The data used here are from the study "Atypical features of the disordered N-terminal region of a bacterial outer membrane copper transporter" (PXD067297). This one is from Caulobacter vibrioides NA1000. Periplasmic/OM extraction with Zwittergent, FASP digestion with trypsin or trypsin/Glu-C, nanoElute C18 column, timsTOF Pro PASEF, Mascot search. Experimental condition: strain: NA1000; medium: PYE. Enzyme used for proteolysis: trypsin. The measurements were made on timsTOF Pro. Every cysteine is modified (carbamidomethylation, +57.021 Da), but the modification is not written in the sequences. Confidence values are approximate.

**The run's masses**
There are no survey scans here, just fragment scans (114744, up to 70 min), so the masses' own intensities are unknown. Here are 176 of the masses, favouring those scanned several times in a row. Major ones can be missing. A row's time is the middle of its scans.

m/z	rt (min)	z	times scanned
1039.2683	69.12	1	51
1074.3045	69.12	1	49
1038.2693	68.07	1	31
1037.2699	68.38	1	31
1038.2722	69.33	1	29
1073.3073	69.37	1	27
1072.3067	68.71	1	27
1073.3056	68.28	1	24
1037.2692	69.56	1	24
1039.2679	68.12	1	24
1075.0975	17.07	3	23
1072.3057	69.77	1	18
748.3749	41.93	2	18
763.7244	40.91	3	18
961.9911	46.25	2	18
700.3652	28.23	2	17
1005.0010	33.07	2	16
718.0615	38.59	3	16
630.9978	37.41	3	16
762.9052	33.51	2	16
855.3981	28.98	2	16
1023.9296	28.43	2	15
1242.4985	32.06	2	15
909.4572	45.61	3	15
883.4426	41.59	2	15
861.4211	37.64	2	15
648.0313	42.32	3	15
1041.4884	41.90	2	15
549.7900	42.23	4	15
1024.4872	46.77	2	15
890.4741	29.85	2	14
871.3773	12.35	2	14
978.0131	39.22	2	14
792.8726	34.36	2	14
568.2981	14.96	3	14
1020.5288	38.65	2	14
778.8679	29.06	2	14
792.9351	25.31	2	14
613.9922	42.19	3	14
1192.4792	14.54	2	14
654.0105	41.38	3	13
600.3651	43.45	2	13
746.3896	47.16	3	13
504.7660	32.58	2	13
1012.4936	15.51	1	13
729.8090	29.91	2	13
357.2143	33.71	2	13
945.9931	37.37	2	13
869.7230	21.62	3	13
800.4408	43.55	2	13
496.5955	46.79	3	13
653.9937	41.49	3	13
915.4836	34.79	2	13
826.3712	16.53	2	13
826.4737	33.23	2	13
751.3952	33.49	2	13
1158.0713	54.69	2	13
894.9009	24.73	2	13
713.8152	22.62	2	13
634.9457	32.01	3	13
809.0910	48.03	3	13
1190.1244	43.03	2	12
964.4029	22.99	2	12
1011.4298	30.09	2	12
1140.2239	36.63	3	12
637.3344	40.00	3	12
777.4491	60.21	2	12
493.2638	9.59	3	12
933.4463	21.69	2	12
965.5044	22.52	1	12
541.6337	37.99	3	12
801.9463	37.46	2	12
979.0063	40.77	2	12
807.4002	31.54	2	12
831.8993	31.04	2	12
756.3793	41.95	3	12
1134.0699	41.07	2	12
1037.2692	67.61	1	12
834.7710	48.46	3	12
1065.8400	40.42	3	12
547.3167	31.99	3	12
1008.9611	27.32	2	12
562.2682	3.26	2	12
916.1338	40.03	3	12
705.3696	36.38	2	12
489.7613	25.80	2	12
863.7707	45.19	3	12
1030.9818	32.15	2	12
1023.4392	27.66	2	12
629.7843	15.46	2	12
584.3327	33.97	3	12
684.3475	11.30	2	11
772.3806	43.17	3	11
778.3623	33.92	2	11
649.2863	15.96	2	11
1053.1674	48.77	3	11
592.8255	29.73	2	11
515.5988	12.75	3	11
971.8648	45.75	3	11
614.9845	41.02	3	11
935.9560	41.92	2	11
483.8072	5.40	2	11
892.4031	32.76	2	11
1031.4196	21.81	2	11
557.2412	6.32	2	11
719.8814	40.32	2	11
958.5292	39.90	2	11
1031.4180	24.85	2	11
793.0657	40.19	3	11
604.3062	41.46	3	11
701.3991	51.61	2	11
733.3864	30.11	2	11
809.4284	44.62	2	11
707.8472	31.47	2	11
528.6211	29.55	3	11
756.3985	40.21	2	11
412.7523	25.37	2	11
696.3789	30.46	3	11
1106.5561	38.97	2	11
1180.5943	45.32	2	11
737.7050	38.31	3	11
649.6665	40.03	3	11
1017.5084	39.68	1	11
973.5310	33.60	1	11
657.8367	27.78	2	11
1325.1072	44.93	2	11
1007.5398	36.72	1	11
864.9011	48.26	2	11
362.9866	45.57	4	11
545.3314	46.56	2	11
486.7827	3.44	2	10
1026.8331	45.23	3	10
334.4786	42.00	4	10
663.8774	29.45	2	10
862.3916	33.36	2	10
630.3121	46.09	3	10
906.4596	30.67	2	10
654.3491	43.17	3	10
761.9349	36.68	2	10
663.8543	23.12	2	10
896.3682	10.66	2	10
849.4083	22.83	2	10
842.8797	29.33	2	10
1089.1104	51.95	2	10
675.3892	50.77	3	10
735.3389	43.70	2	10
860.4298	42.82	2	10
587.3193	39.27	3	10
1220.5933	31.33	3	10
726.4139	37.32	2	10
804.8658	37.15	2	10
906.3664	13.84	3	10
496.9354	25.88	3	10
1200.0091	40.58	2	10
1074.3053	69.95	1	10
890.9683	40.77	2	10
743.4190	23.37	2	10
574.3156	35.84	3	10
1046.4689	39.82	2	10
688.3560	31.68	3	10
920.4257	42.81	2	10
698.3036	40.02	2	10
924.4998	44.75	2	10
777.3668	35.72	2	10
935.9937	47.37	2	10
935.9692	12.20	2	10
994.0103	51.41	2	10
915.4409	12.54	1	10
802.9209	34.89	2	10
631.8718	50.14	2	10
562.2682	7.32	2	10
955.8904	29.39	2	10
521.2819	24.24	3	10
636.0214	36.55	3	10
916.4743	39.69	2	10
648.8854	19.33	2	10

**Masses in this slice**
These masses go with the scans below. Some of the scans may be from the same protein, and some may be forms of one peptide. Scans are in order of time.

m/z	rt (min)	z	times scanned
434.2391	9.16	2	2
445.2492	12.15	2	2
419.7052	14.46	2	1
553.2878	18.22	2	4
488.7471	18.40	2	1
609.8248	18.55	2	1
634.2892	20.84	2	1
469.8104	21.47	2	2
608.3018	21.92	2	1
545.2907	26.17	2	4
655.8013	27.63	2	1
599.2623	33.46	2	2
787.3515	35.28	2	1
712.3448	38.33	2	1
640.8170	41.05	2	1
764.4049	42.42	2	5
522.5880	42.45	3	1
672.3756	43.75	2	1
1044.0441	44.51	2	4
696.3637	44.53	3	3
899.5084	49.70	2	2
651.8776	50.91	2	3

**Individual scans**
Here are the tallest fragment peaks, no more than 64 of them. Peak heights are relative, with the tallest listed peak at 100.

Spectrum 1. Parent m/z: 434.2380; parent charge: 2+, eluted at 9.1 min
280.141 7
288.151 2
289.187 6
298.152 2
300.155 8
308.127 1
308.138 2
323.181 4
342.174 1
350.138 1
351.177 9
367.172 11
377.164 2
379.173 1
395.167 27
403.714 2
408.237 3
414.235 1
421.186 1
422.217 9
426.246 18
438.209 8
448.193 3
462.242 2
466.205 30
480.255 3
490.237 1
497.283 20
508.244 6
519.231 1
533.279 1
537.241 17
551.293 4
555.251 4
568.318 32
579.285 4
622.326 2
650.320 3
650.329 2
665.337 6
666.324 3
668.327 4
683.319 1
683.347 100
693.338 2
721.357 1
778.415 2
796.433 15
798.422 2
Assigned peaks: {"683.347": "y7", "568.318": "y6", "395.167": "int. DAAH", "497.283": "y5", "426.246": "y4", "796.433": "y8", "351.177": "int. AAHA", "300.155": "b3", "280.141": "int. AAH", "665.337": "y7-H2O", "289.187": "y3", "579.285": "b6", "551.293": "y6-NH3", "666.324": "y7-NH3", "480.255": "y5-NH3", "408.237": "y4-H2O", "622.326": "a7", "778.415": "y8-H2O", "650.329": "b7", "342.174": "y7(2+)", "721.357": "b8"}
Possible sequences:
1) ALDAAHAAK, 99%
From: Aldehyde dehydrogenase (CCNA_03695, A0A0H3CCV8)

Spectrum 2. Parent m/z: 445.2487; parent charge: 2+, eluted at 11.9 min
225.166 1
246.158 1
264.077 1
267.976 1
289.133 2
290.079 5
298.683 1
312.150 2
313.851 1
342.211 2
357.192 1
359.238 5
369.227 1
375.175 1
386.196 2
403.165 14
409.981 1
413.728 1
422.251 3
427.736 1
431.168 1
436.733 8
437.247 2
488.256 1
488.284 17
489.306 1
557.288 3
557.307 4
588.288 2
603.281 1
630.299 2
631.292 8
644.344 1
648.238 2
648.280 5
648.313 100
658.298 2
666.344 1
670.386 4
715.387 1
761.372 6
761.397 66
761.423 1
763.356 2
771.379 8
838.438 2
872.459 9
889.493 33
Assigned peaks: {"648.313": "y5", "761.397": "y6", "889.493": "parent", "488.284": "y4", "403.165": "int. ICE", "436.733": "parent-NH3(2+)", "631.292": "y5-NH3", "290.079": "int. CE", "359.238": "y3", "342.211": "y3-NH3", "630.299": "y5-H2O", "246.158": "y2", "644.344": "b5", "715.387": "b6"}
Possible sequences:
1) KICEIAR, 99%
From: Aldehyde dehydrogenase (CCNA_03695, A0A0H3CCV8)

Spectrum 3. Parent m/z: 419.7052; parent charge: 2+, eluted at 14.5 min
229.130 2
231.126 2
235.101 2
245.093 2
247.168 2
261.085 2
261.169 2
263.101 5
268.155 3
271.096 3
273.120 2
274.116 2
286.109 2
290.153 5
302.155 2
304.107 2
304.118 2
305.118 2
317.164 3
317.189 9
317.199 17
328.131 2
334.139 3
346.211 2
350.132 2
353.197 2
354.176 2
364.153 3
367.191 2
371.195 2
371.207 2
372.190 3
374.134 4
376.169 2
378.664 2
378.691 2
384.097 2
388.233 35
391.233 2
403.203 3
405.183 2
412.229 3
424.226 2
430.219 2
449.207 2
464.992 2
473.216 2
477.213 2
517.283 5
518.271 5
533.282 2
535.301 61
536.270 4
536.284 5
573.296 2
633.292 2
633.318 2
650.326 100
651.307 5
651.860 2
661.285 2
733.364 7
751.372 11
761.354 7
Assigned peaks: {"650.326": "y6", "535.301": "y5", "388.233": "y4", "751.372": "y7", "317.189": "y3", "733.364": "y7-H2O", "518.271": "y5-NH3", "290.153": "int. FAA", "364.153": "int. TDF", "334.139": "int. DFA", "268.155": "y5(2+)", "229.130": "y2-NH3", "367.191": "y7-H2O(2+)", "304.118": "b3", "633.292": "y6-NH3", "371.207": "y4-NH3"}
Possible sequences:
1) STDFAAAR, 99%
From: Protein-L-isoaspartate O-methyltransferase (CCNA_01378, A0A0H3C774)

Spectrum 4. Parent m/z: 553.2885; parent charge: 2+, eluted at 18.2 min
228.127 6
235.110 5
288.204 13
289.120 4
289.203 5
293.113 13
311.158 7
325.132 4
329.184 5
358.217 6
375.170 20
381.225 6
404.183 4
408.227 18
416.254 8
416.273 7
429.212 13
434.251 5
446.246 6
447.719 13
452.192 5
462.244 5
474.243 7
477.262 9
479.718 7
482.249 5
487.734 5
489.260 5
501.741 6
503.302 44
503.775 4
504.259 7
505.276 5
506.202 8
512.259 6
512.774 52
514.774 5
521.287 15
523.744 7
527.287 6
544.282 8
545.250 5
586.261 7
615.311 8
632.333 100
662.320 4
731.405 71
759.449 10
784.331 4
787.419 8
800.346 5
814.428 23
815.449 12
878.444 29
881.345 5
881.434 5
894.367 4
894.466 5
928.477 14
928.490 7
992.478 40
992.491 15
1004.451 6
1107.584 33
Assigned peaks: {"632.333": "y5", "731.405": "y6", "503.302": "y4", "992.478": "y8", "878.444": "y7", "375.170": "b3", "521.287": "parent-CH4SO(2+)", "288.204": "y2", "544.282": "parent-H2O(2+)", "416.254": "y3", "615.311": "y5-NH3", "586.261": "b5-NH3", "474.243": "b4", "928.490": "y8-CH4SO", "446.246": "a4", "329.184": "int. SQI", "800.346": "b7-H2O", "487.734": "y8-H2O(2+)"}
Possible sequences:
1) LNM(+15.99)VESQIR, 99%
From: Protein-L-isoaspartate O-methyltransferase (CCNA_01378, A0A0H3C774)

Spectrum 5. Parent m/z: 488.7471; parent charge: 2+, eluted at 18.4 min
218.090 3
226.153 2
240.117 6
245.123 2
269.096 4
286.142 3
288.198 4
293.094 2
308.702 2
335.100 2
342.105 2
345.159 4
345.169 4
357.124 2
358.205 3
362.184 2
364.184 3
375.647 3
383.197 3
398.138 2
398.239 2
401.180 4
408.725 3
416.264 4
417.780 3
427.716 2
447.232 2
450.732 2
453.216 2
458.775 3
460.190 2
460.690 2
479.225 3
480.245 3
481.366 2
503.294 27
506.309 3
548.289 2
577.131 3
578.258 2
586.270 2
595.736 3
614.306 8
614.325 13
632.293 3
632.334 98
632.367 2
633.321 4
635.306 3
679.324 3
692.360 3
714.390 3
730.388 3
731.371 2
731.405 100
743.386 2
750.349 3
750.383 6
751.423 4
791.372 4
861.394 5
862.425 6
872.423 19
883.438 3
Against scan 4, this peptide measures about 129.08 Da lighter. The peaks in common include that scan's y3, y4, y5 and y6. Moved by the same mass: scan 4's b4 to 345.159 (b3 here).
Assigned peaks: {"731.405": "y6", "632.334": "y5", "503.294": "y4", "614.325": "y5-H2O", "345.159": "b3", "416.264": "y3"}
Possible sequences:
1) NMVESQIR, 99%
From: Protein-L-isoaspartate O-methyltransferase (CCNA_01378, A0A0H3C774)

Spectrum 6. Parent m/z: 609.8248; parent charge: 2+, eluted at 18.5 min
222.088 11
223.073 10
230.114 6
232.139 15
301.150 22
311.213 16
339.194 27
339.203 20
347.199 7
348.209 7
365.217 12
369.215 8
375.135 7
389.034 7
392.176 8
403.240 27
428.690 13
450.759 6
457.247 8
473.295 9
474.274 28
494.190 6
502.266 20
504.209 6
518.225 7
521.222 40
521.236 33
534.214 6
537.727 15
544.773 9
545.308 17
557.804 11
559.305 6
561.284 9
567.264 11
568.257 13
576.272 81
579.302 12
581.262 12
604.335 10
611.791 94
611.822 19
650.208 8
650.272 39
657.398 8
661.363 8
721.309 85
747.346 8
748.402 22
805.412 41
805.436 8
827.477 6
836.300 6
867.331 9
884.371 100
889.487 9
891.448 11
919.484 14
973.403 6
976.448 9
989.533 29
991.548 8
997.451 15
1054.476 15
Assigned peaks: {"805.412": "y8", "989.533": "y10", "301.150": "b3", "748.402": "y7", "604.335": "y5", "661.363": "y6", "559.305": "y11(2+)", "230.114": "b2"}
Possible sequences:
1) TQAIGSGTLSQR, 90%
From: Metallophosphatase related protein (CCNA_03671, A0A0H3CDQ2)

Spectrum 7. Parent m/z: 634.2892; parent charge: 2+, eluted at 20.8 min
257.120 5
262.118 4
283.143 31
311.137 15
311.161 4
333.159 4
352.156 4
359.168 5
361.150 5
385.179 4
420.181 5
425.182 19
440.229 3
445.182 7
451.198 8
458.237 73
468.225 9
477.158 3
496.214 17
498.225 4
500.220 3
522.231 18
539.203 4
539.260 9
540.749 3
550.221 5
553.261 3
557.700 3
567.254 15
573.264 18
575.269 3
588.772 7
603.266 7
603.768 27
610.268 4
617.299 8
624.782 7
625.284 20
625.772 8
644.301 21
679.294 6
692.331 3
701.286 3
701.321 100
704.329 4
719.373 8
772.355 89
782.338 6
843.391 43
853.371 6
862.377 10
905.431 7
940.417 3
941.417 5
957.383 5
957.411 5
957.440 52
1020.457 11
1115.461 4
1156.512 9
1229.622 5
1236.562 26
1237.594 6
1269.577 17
Assigned peaks: {"701.321": "y7", "772.355": "y8", "458.237": "y4", "957.440": "y10", "843.391": "y9", "283.143": "a2", "644.301": "y6", "625.284": "parent-H2O(2+)", "425.182": "b3", "573.264": "y5", "496.214": "b4", "311.137": "b2", "567.254": "b5", "539.260": "a5", "468.225": "a4", "625.772": "parent-NH3(2+)", "550.221": "b5-NH3", "262.118": "int. FN", "333.159": "int. FNA", "940.417": "y10-NH3", "440.229": "y4-H2O"}
Possible sequences:
1) YFNAAGADPEGR, 99%
From: UDP-glucose 4-epimerase (CCNA_02466, A0A0H3CAI7)

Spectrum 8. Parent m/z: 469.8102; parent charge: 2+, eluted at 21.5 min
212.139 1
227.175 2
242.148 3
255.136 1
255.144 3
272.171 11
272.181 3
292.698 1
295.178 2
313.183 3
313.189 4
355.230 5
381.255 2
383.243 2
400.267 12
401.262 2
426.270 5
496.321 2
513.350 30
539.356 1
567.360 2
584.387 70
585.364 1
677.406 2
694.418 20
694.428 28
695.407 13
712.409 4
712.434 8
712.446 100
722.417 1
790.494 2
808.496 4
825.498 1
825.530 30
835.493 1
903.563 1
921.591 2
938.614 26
Assigned peaks: {"712.446": "y6", "584.387": "y5", "825.530": "y7", "513.350": "y4", "938.614": "parent", "400.267": "y3", "272.171": "y2", "355.230": "b3", "426.270": "b4", "313.189": "int. LQA", "808.496": "y7-NH3", "242.148": "int. LQ", "255.144": "y2-NH3", "567.360": "y5-NH3", "383.243": "y3-NH3", "496.321": "y4-NH3", "227.175": "b2", "292.698": "y5(2+)", "539.356": "b5"}
Possible sequences:
1) LLQALKPR, 99%
From: Protein-L-isoaspartate O-methyltransferase (CCNA_01378, A0A0H3C774)

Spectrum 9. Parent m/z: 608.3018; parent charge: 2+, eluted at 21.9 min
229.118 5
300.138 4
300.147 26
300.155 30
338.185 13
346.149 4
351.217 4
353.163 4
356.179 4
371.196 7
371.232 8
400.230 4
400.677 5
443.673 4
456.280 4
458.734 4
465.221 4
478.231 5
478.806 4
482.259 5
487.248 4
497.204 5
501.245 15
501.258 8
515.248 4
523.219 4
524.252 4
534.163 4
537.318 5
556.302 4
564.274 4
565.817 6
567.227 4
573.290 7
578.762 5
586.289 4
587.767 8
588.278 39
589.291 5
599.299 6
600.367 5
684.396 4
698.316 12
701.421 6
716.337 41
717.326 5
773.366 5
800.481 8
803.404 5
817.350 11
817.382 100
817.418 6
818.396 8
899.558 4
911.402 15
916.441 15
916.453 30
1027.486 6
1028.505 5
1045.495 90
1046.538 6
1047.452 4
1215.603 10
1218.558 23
Assigned peaks: {"817.382": "y6", "1045.495": "y8", "716.337": "y5", "588.278": "y4", "300.155": "b3", "916.453": "y7", "501.245": "y3", "338.185": "y2", "1215.603": "parent", "599.299": "parent-H2O(2+)", "1027.486": "y8-H2O", "482.259": "b5-H2O", "229.118": "int. VE", "564.274": "y9-NH3(2+)", "458.734": "y7(2+)"}
Possible sequences:
1) AVEVTQSYYR, 99%
From: GntR-family transcriptional regulator (CCNA_00454, A0A0H3C5X5)

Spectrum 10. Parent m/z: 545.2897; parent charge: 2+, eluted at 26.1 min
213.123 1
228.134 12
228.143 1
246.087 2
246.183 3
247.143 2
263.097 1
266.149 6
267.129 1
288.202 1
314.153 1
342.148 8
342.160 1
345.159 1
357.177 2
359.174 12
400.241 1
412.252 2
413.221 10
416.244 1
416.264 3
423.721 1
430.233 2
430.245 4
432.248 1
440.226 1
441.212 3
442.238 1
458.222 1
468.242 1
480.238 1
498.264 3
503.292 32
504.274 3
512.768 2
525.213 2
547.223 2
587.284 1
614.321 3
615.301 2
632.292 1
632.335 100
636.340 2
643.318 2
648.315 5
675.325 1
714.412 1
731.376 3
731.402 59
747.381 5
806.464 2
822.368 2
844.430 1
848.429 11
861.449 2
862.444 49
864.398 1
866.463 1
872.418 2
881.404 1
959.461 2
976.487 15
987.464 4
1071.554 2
Relative to scan 4, this peptide measures about 16.00 Da lighter. Shared peaks include that scan's y2, y3, y4, y5 and y6. Shifted by that mass: scan 4's b3 to 359.174, y7 to 862.444, y8 to 976.487.
Assigned peaks: {"632.335": "y5", "731.402": "y6", "862.444": "y7", "503.292": "y4", "976.487": "y8", "228.134": "b2", "359.174": "b3", "342.148": "b3-NH3", "614.321": "y5-H2O", "416.264": "y3", "441.212": "b4-NH3", "959.461": "y8-NH3", "288.202": "y2", "345.159": "int. NMV", "844.430": "y7-H2O", "587.284": "b5", "458.222": "int. ESQI", "480.238": "y8-NH3(2+)"}
Possible sequences:
1) LNMVESQIR, 99%
From: Protein-L-isoaspartate O-methyltransferase (CCNA_01378, A0A0H3C774)

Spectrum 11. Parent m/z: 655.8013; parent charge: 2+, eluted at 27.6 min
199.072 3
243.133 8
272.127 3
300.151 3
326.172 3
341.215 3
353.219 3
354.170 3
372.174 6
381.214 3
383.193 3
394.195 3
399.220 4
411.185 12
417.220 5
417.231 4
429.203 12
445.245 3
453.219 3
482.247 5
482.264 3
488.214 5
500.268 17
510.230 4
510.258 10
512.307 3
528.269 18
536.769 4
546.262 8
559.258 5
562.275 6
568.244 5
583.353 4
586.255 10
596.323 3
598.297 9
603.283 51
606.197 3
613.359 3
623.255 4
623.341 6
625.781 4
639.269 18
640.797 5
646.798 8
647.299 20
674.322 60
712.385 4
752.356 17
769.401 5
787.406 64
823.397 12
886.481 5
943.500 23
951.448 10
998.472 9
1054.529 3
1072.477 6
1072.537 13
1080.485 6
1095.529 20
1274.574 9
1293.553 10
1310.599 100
Assigned peaks: {"1310.599": "parent", "647.299": "parent-NH3(2+)", "639.269": "y5", "752.356": "y6", "823.397": "y7", "951.448": "y8", "646.798": "parent-H2O(2+)", "1080.485": "y9", "488.214": "b4", "559.258": "b5", "568.244": "y4"}
Possible sequences:
1) MVEQALADYDR, 80%
From: UDP-glucose 4-epimerase (CCNA_02466, A0A0H3CAI7), if the peptide is right

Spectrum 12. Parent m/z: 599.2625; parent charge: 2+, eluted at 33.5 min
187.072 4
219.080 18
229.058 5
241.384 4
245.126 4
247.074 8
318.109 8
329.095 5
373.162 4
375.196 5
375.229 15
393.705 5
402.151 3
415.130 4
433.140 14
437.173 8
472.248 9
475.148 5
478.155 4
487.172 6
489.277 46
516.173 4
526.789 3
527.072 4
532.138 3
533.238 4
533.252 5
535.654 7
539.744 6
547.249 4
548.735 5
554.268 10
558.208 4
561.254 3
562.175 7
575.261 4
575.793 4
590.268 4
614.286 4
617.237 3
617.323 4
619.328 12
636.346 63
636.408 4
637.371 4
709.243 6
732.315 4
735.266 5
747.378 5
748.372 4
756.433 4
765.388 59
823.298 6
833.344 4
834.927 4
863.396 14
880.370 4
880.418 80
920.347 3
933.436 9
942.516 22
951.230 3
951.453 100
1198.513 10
Assigned peaks: {"951.453": "y8", "880.418": "y7", "636.346": "y5", "765.388": "y6", "489.277": "y4", "219.080": "a2", "375.229": "y3", "863.396": "y7-NH3", "433.140": "b4", "619.328": "y5-NH3", "472.248": "y4-NH3", "933.436": "y8-H2O", "247.074": "b2", "318.109": "b3", "562.175": "b5", "709.243": "b6", "823.298": "b7", "747.378": "y6-H2O", "533.238": "y9-NH3(2+)", "748.372": "y6-NH3", "590.268": "parent-H2O(2+)", "187.072": "int. AD", "415.130": "b4-H2O", "245.126": "y2-NH3"}
Possible sequences:
1) DMADEFNISR, 99%
From: GntR-family transcriptional regulator (CCNA_00454, A0A0H3C5X5)

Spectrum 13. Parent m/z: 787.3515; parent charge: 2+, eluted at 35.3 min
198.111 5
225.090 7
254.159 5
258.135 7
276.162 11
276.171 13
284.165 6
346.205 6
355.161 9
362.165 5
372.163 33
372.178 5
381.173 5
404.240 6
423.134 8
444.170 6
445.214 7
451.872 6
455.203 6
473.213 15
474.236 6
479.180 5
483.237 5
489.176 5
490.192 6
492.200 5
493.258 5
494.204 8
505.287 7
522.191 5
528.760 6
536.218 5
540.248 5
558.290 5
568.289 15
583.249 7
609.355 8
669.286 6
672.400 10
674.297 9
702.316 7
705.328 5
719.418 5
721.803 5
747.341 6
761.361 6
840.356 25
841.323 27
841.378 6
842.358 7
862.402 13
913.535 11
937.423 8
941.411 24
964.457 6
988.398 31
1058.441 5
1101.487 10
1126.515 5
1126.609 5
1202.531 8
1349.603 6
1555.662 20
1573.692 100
Assigned peaks: {"1573.692": "parent", "372.163": "b3", "988.398": "y8", "841.323": "y7", "473.213": "b4", "568.289": "b5-H2O", "276.171": "y2", "1101.487": "y9", "1202.531": "y10", "583.249": "b10-H2O(2+)", "669.286": "y5", "455.203": "b4-H2O", "1349.603": "y11"}
Possible sequences:
1) SHFTIFGDDYDTR, 99%
From: UDP-glucose 4-epimerase (CCNA_02466, A0A0H3CAI7)

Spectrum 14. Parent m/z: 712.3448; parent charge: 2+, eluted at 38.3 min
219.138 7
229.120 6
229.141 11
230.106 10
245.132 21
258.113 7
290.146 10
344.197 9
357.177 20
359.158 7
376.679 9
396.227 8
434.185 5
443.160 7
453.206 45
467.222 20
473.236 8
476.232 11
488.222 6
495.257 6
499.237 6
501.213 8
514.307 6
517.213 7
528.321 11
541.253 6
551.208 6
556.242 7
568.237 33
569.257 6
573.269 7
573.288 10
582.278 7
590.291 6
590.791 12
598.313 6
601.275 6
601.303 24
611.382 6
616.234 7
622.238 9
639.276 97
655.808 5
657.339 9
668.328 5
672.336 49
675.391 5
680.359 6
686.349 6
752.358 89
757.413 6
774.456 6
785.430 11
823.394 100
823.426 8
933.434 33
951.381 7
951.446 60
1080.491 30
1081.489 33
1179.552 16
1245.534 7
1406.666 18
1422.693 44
Assigned peaks: {"823.394": "y7", "639.276": "y5", "752.358": "y6", "951.446": "y8", "672.336": "b6", "453.206": "y3", "1081.489": "y9+i", "568.237": "y4", "933.434": "y8-H2O", "1080.491": "y9", "601.303": "b5", "245.132": "b2", "467.222": "y8-H2O(2+)", "357.177": "int. VEQ", "1179.552": "y10", "785.430": "b7", "476.232": "y8(2+)", "290.146": "y2", "344.197": "b3", "622.238": "y5-NH3", "376.679": "y6(2+)", "473.236": "b4", "590.291": "y10(2+)", "551.208": "y4-NH3", "229.120": "int. VE", "655.808": "y11(2+)"}
Possible sequences:
1) LMVEQALADYDR, 99%
From: UDP-glucose 4-epimerase (CCNA_02466, A0A0H3CAI7)

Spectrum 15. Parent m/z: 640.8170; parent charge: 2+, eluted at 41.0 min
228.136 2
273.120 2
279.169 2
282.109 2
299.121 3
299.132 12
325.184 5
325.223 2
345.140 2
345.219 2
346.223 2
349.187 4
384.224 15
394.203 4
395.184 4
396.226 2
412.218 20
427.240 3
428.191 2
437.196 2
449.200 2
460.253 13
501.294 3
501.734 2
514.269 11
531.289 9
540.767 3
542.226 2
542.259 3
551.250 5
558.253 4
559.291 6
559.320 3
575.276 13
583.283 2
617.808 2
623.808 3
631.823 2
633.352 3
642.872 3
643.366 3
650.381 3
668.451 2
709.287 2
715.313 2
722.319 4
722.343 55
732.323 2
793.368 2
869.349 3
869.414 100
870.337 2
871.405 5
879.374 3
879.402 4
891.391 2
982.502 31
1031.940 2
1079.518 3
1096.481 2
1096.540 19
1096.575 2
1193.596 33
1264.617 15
Assigned peaks: {"869.414": "y7", "722.343": "y6", "1193.596": "y10", "982.502": "y8", "412.218": "b4", "1096.540": "y9", "384.224": "a4", "460.253": "y4", "575.276": "y5", "299.132": "b3", "531.289": "a5", "559.291": "b5", "325.184": "int. PNI", "558.253": "y5-NH3", "394.203": "b4-H2O", "542.259": "b5-NH3", "1079.518": "y9-NH3", "631.823": "parent-H2O(2+)", "345.219": "y3", "282.109": "b3-NH3"}
Possible sequences:
1) SPNIFFDDVAR, 99%
From: Aldehyde dehydrogenase (CCNA_03695, A0A0H3CCV8)

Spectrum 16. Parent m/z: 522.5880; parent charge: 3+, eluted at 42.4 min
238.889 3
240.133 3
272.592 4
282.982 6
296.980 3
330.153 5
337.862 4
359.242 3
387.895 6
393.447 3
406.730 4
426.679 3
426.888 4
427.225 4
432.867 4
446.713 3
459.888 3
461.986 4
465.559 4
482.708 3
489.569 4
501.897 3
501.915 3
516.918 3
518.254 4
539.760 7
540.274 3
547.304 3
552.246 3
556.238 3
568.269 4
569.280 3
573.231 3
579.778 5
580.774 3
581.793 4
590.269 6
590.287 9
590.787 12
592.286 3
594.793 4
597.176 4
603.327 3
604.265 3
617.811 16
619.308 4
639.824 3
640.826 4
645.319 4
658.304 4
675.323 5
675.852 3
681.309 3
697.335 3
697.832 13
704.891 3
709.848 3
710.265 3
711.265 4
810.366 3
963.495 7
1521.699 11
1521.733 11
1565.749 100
Assigned peaks: {"1565.749": "parent", "590.787": "y10(2+)+i", "590.287": "y10(2+)", "539.760": "y9(2+)", "406.730": "y7(2+)", "359.242": "y3", "516.918": "parent-NH3(3+)", "639.824": "y11(2+)", "697.335": "y12(2+)"}
Possible sequences:
1) TADVTDLPLQDALR plus a calcium ion in place of two protons (+37.947 Da), site not determined, 40%
From: Protein-L-isoaspartate O-methyltransferase (CCNA_01378, A0A0H3C774), if the peptide is right

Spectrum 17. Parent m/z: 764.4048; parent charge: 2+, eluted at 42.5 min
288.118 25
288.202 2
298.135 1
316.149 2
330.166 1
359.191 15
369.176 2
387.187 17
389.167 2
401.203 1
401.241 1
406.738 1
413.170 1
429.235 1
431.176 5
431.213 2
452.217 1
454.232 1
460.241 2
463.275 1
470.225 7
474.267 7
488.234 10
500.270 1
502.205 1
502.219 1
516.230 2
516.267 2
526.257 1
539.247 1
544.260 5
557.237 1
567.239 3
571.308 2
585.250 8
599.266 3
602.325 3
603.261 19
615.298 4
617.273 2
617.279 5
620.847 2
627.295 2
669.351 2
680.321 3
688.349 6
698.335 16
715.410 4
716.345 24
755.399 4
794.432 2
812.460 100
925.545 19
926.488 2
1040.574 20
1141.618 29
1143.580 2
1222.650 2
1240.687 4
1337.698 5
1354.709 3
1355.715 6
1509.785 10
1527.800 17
Assigned peaks: {"812.460": "y7", "1141.618": "y10", "288.118": "b3", "716.345": "b7", "1040.574": "y9", "925.545": "y8", "603.261": "b6", "1527.800": "parent", "387.187": "b4", "698.335": "b7-H2O", "359.191": "a4", "488.234": "b5", "585.250": "b6-H2O", "474.267": "y4", "470.225": "b5-H2O", "688.349": "a7", "1355.715": "y12", "431.176": "int. DVTD", "1337.698": "y12-H2O", "715.410": "y6", "755.399": "parent-H2O(2+)", "1240.687": "y11", "602.325": "y5", "369.176": "b4-H2O", "669.351": "y12-H2O(2+)", "316.149": "int. DVT", "926.488": "b9", "620.847": "y11(2+)", "571.308": "y10(2+)", "460.241": "a5", "288.202": "y2", "429.235": "int. VTDL", "330.166": "int. TDL", "406.738": "y7(2+)", "463.275": "y8(2+)", "454.232": "int. PLQD"}
Possible sequences:
1) TADVTDLPLQDALR, 99%
From: Protein-L-isoaspartate O-methyltransferase (CCNA_01378, A0A0H3C774)

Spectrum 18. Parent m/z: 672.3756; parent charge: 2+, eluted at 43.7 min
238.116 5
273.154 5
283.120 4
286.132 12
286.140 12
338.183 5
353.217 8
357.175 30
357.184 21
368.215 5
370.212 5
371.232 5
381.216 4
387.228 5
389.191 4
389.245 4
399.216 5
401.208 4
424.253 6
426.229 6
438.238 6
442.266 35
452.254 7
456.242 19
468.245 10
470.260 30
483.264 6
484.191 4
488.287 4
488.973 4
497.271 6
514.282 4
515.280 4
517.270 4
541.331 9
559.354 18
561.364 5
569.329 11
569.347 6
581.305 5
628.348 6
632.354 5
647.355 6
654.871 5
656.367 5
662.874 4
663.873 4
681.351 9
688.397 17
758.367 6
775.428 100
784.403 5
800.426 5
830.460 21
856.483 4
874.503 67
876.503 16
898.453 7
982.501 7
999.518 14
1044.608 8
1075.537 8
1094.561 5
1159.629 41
Assigned peaks: {"775.428": "y7", "874.503": "y8", "1159.629": "y11", "442.266": "a5", "357.175": "b4", "470.260": "b5", "559.354": "y5", "688.397": "y6", "286.140": "int. LDG", "569.329": "b6", "541.331": "a6", "1044.608": "y10", "452.254": "b5-H2O", "628.348": "y12-NH3(2+)", "856.483": "y8-H2O"}
Possible sequences:
1) ALDGLVSEGLLTR, 99%
From: GntR-family transcriptional regulator (CCNA_00454, A0A0H3C5X5)

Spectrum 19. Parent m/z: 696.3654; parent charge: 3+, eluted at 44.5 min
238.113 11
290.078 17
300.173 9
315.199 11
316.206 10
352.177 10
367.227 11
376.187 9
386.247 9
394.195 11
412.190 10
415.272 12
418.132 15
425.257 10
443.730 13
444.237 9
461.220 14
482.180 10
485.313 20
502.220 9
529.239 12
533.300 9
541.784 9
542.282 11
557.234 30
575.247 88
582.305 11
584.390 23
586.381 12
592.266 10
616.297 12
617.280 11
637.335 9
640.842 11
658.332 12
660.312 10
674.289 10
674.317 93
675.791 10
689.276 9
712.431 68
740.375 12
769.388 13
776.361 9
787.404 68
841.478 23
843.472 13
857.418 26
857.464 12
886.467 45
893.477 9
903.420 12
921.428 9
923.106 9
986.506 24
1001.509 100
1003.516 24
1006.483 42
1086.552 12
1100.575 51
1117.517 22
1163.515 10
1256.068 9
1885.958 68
Assigned peaks: {"1001.509": "y10", "575.247": "int. PAGAYD", "712.431": "y8", "787.404": "y15-NH3(2+)", "1100.575": "y11", "886.467": "y18-H2O(2+)", "841.478": "y9", "485.313": "y5", "542.282": "y11-NH3(2+)", "315.199": "y3", "541.784": "y11-H2O(2+)"}
Possible sequences:
1) TVPAGAYDVIVCEGAVAVAPK, 90%
From: Protein-L-isoaspartate O-methyltransferase (CCNA_01378, A0A0H3C774)

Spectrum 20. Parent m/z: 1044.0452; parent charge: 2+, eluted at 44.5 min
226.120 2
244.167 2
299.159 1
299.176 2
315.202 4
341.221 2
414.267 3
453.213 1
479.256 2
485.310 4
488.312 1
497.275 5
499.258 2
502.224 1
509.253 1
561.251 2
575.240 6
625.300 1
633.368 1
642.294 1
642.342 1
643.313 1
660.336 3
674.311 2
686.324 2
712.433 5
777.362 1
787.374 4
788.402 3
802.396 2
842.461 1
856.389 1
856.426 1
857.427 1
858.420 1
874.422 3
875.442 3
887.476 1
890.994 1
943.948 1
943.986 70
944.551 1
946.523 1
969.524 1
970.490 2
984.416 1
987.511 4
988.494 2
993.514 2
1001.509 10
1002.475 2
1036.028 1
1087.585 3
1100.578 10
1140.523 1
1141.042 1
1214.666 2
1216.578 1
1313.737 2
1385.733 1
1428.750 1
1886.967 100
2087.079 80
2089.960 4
The same neutral mass as scan 19, at another charge and at about the same time. Shared peaks include that scan's y3, y5, y8, y10 and y11.
Assigned peaks: {"1886.967": "y19", "2087.079": "parent", "943.986": "y19(2+)", "1100.578": "y11", "1001.509": "y10", "497.275": "b6", "712.433": "y8", "315.202": "y3", "987.511": "b10", "485.310": "y5", "874.422": "b9", "660.336": "b7", "414.267": "y4", "479.256": "b6-H2O", "993.514": "y20(2+)", "244.167": "y2", "226.120": "int. PAG", "341.221": "int. AVAV", "857.427": "b9-H2O+i", "856.426": "b9-H2O"}
Possible sequences:
1) TVPAGAYDVIVCEGAVAVAPK, 99%
From: Protein-L-isoaspartate O-methyltransferase (CCNA_01378, A0A0H3C774)

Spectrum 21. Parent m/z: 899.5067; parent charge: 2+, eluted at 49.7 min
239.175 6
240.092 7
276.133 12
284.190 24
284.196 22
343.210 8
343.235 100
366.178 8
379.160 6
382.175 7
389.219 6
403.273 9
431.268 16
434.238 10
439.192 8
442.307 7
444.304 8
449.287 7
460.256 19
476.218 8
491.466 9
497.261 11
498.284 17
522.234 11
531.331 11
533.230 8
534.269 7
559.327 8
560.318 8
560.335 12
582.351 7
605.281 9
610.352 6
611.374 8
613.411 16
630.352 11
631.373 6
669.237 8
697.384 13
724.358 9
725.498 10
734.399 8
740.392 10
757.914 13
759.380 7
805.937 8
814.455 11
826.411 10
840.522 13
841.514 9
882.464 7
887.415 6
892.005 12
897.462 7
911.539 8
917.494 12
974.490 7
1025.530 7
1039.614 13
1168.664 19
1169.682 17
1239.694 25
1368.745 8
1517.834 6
Assigned peaks: {"343.235": "y3", "1239.694": "y12", "284.196": "b3", "1168.664": "y11", "460.256": "int. LFQA", "431.268": "b4", "757.914": "y14(2+)", "840.522": "y8", "1039.614": "y10", "531.331": "a5", "630.352": "b6", "814.455": "y15(2+)", "725.498": "y7", "403.273": "a4", "805.937": "y15-NH3(2+)", "476.218": "int. FQAE", "559.327": "b5", "911.539": "y9", "442.307": "y4", "389.219": "int. LFQ"}
Possible sequences:
1) AVLFQAEQADLLGVPVK, 99%
From: GntR-family transcriptional regulator (CCNA_00454, A0A0H3C5X5)

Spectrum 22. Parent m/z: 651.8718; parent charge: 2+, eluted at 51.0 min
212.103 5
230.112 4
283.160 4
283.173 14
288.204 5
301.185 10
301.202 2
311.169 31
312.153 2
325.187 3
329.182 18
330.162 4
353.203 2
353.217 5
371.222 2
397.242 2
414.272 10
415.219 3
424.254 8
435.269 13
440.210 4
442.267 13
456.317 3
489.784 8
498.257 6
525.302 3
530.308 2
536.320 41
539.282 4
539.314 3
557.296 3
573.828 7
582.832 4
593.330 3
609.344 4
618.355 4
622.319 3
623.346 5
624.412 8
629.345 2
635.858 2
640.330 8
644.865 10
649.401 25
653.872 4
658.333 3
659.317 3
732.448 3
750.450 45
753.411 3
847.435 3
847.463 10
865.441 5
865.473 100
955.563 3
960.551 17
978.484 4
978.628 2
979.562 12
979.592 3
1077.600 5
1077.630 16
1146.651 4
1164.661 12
Assigned peaks: nothing assigned
Possible sequences: unknown

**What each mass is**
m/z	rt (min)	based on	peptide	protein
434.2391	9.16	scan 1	ALDAAHAAK	Aldehyde dehydrogenase (A0A0H3CCV8)
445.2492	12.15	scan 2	KICEIAR	Aldehyde dehydrogenase (A0A0H3CCV8)
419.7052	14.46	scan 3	STDFAAAR	Protein-L-isoaspartate O-methyltransferase (A0A0H3C774)
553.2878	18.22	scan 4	LNM(+15.99)VESQIR	Protein-L-isoaspartate O-methyltransferase (A0A0H3C774)
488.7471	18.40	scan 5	NMVESQIR	Protein-L-isoaspartate O-methyltransferase (A0A0H3C774)
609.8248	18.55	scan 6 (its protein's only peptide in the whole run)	TQAIGSGTLSQR	Metallophosphatase related protein (A0A0H3CDQ2) (rests on one peptide)
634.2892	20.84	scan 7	YFNAAGADPEGR	UDP-glucose 4-epimerase (A0A0H3CAI7)
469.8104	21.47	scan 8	LLQALKPR	Protein-L-isoaspartate O-methyltransferase (A0A0H3C774)
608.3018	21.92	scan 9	AVEVTQSYYR	GntR-family transcriptional regulator (A0A0H3C5X5)
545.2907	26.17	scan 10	LNMVESQIR	Protein-L-isoaspartate O-methyltransferase (A0A0H3C774)
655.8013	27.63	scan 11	MVEQALADYDR (uncertain)	UDP-glucose 4-epimerase (A0A0H3CAI7), if the peptide is right
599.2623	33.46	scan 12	DMADEFNISR	GntR-family transcriptional regulator (A0A0H3C5X5)
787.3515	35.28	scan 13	SHFTIFGDDYDTR	UDP-glucose 4-epimerase (A0A0H3CAI7)
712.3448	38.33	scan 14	LMVEQALADYDR	UDP-glucose 4-epimerase (A0A0H3CAI7)
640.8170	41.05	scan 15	SPNIFFDDVAR	Aldehyde dehydrogenase (A0A0H3CCV8)
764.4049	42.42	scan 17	TADVTDLPLQDALR	Protein-L-isoaspartate O-methyltransferase (A0A0H3C774)
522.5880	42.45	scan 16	TADVTDLPLQDALR plus a calcium ion in place of two protons (+37.947 Da), site not determined (only a guess)	Protein-L-isoaspartate O-methyltransferase (A0A0H3C774), if the peptide is right
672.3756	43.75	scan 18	ALDGLVSEGLLTR	GntR-family transcriptional regulator (A0A0H3C5X5)
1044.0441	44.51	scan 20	TVPAGAYDVIVCEGAVAVAPK	Protein-L-isoaspartate O-methyltransferase (A0A0H3C774)
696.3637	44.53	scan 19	TVPAGAYDVIVCEGAVAVAPK	Protein-L-isoaspartate O-methyltransferase (A0A0H3C774)
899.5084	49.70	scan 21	AVLFQAEQADLLGVPVK	GntR-family transcriptional regulator (A0A0H3C5X5)
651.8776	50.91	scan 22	unknown	-

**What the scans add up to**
- Scans 1, 2 and 15: 3 peptides of Aldehyde dehydrogenase (CCNA_03695, A0A0H3CCV8). These scans cover residues 46-52, 61-69 and 267-277 of its 506 residues.
- Scans 3, 4, 5, 8, 10, 17, 19 and 20: 6 peptides of Protein-L-isoaspartate O-methyltransferase (CCNA_01378, A0A0H3C774). These scans cover residues 2-32, 71-78 and 112-132 of its 190 residues. Scan 16 may belong here too.
- Scans 7, 13 and 14: 3 peptides of UDP-glucose 4-epimerase (CCNA_02466, A0A0H3CAI7). These scans cover residues 146-157, 168-179 and 203-215 of its 327 residues. Scan 11 may belong here too.
- Scans 9, 12, 18 and 21: 4 peptides of GntR-family transcriptional regulator (CCNA_00454, A0A0H3C5X5). These scans cover residues 70-79, 85-97, 214-230 and 247-256 of its 270 residues.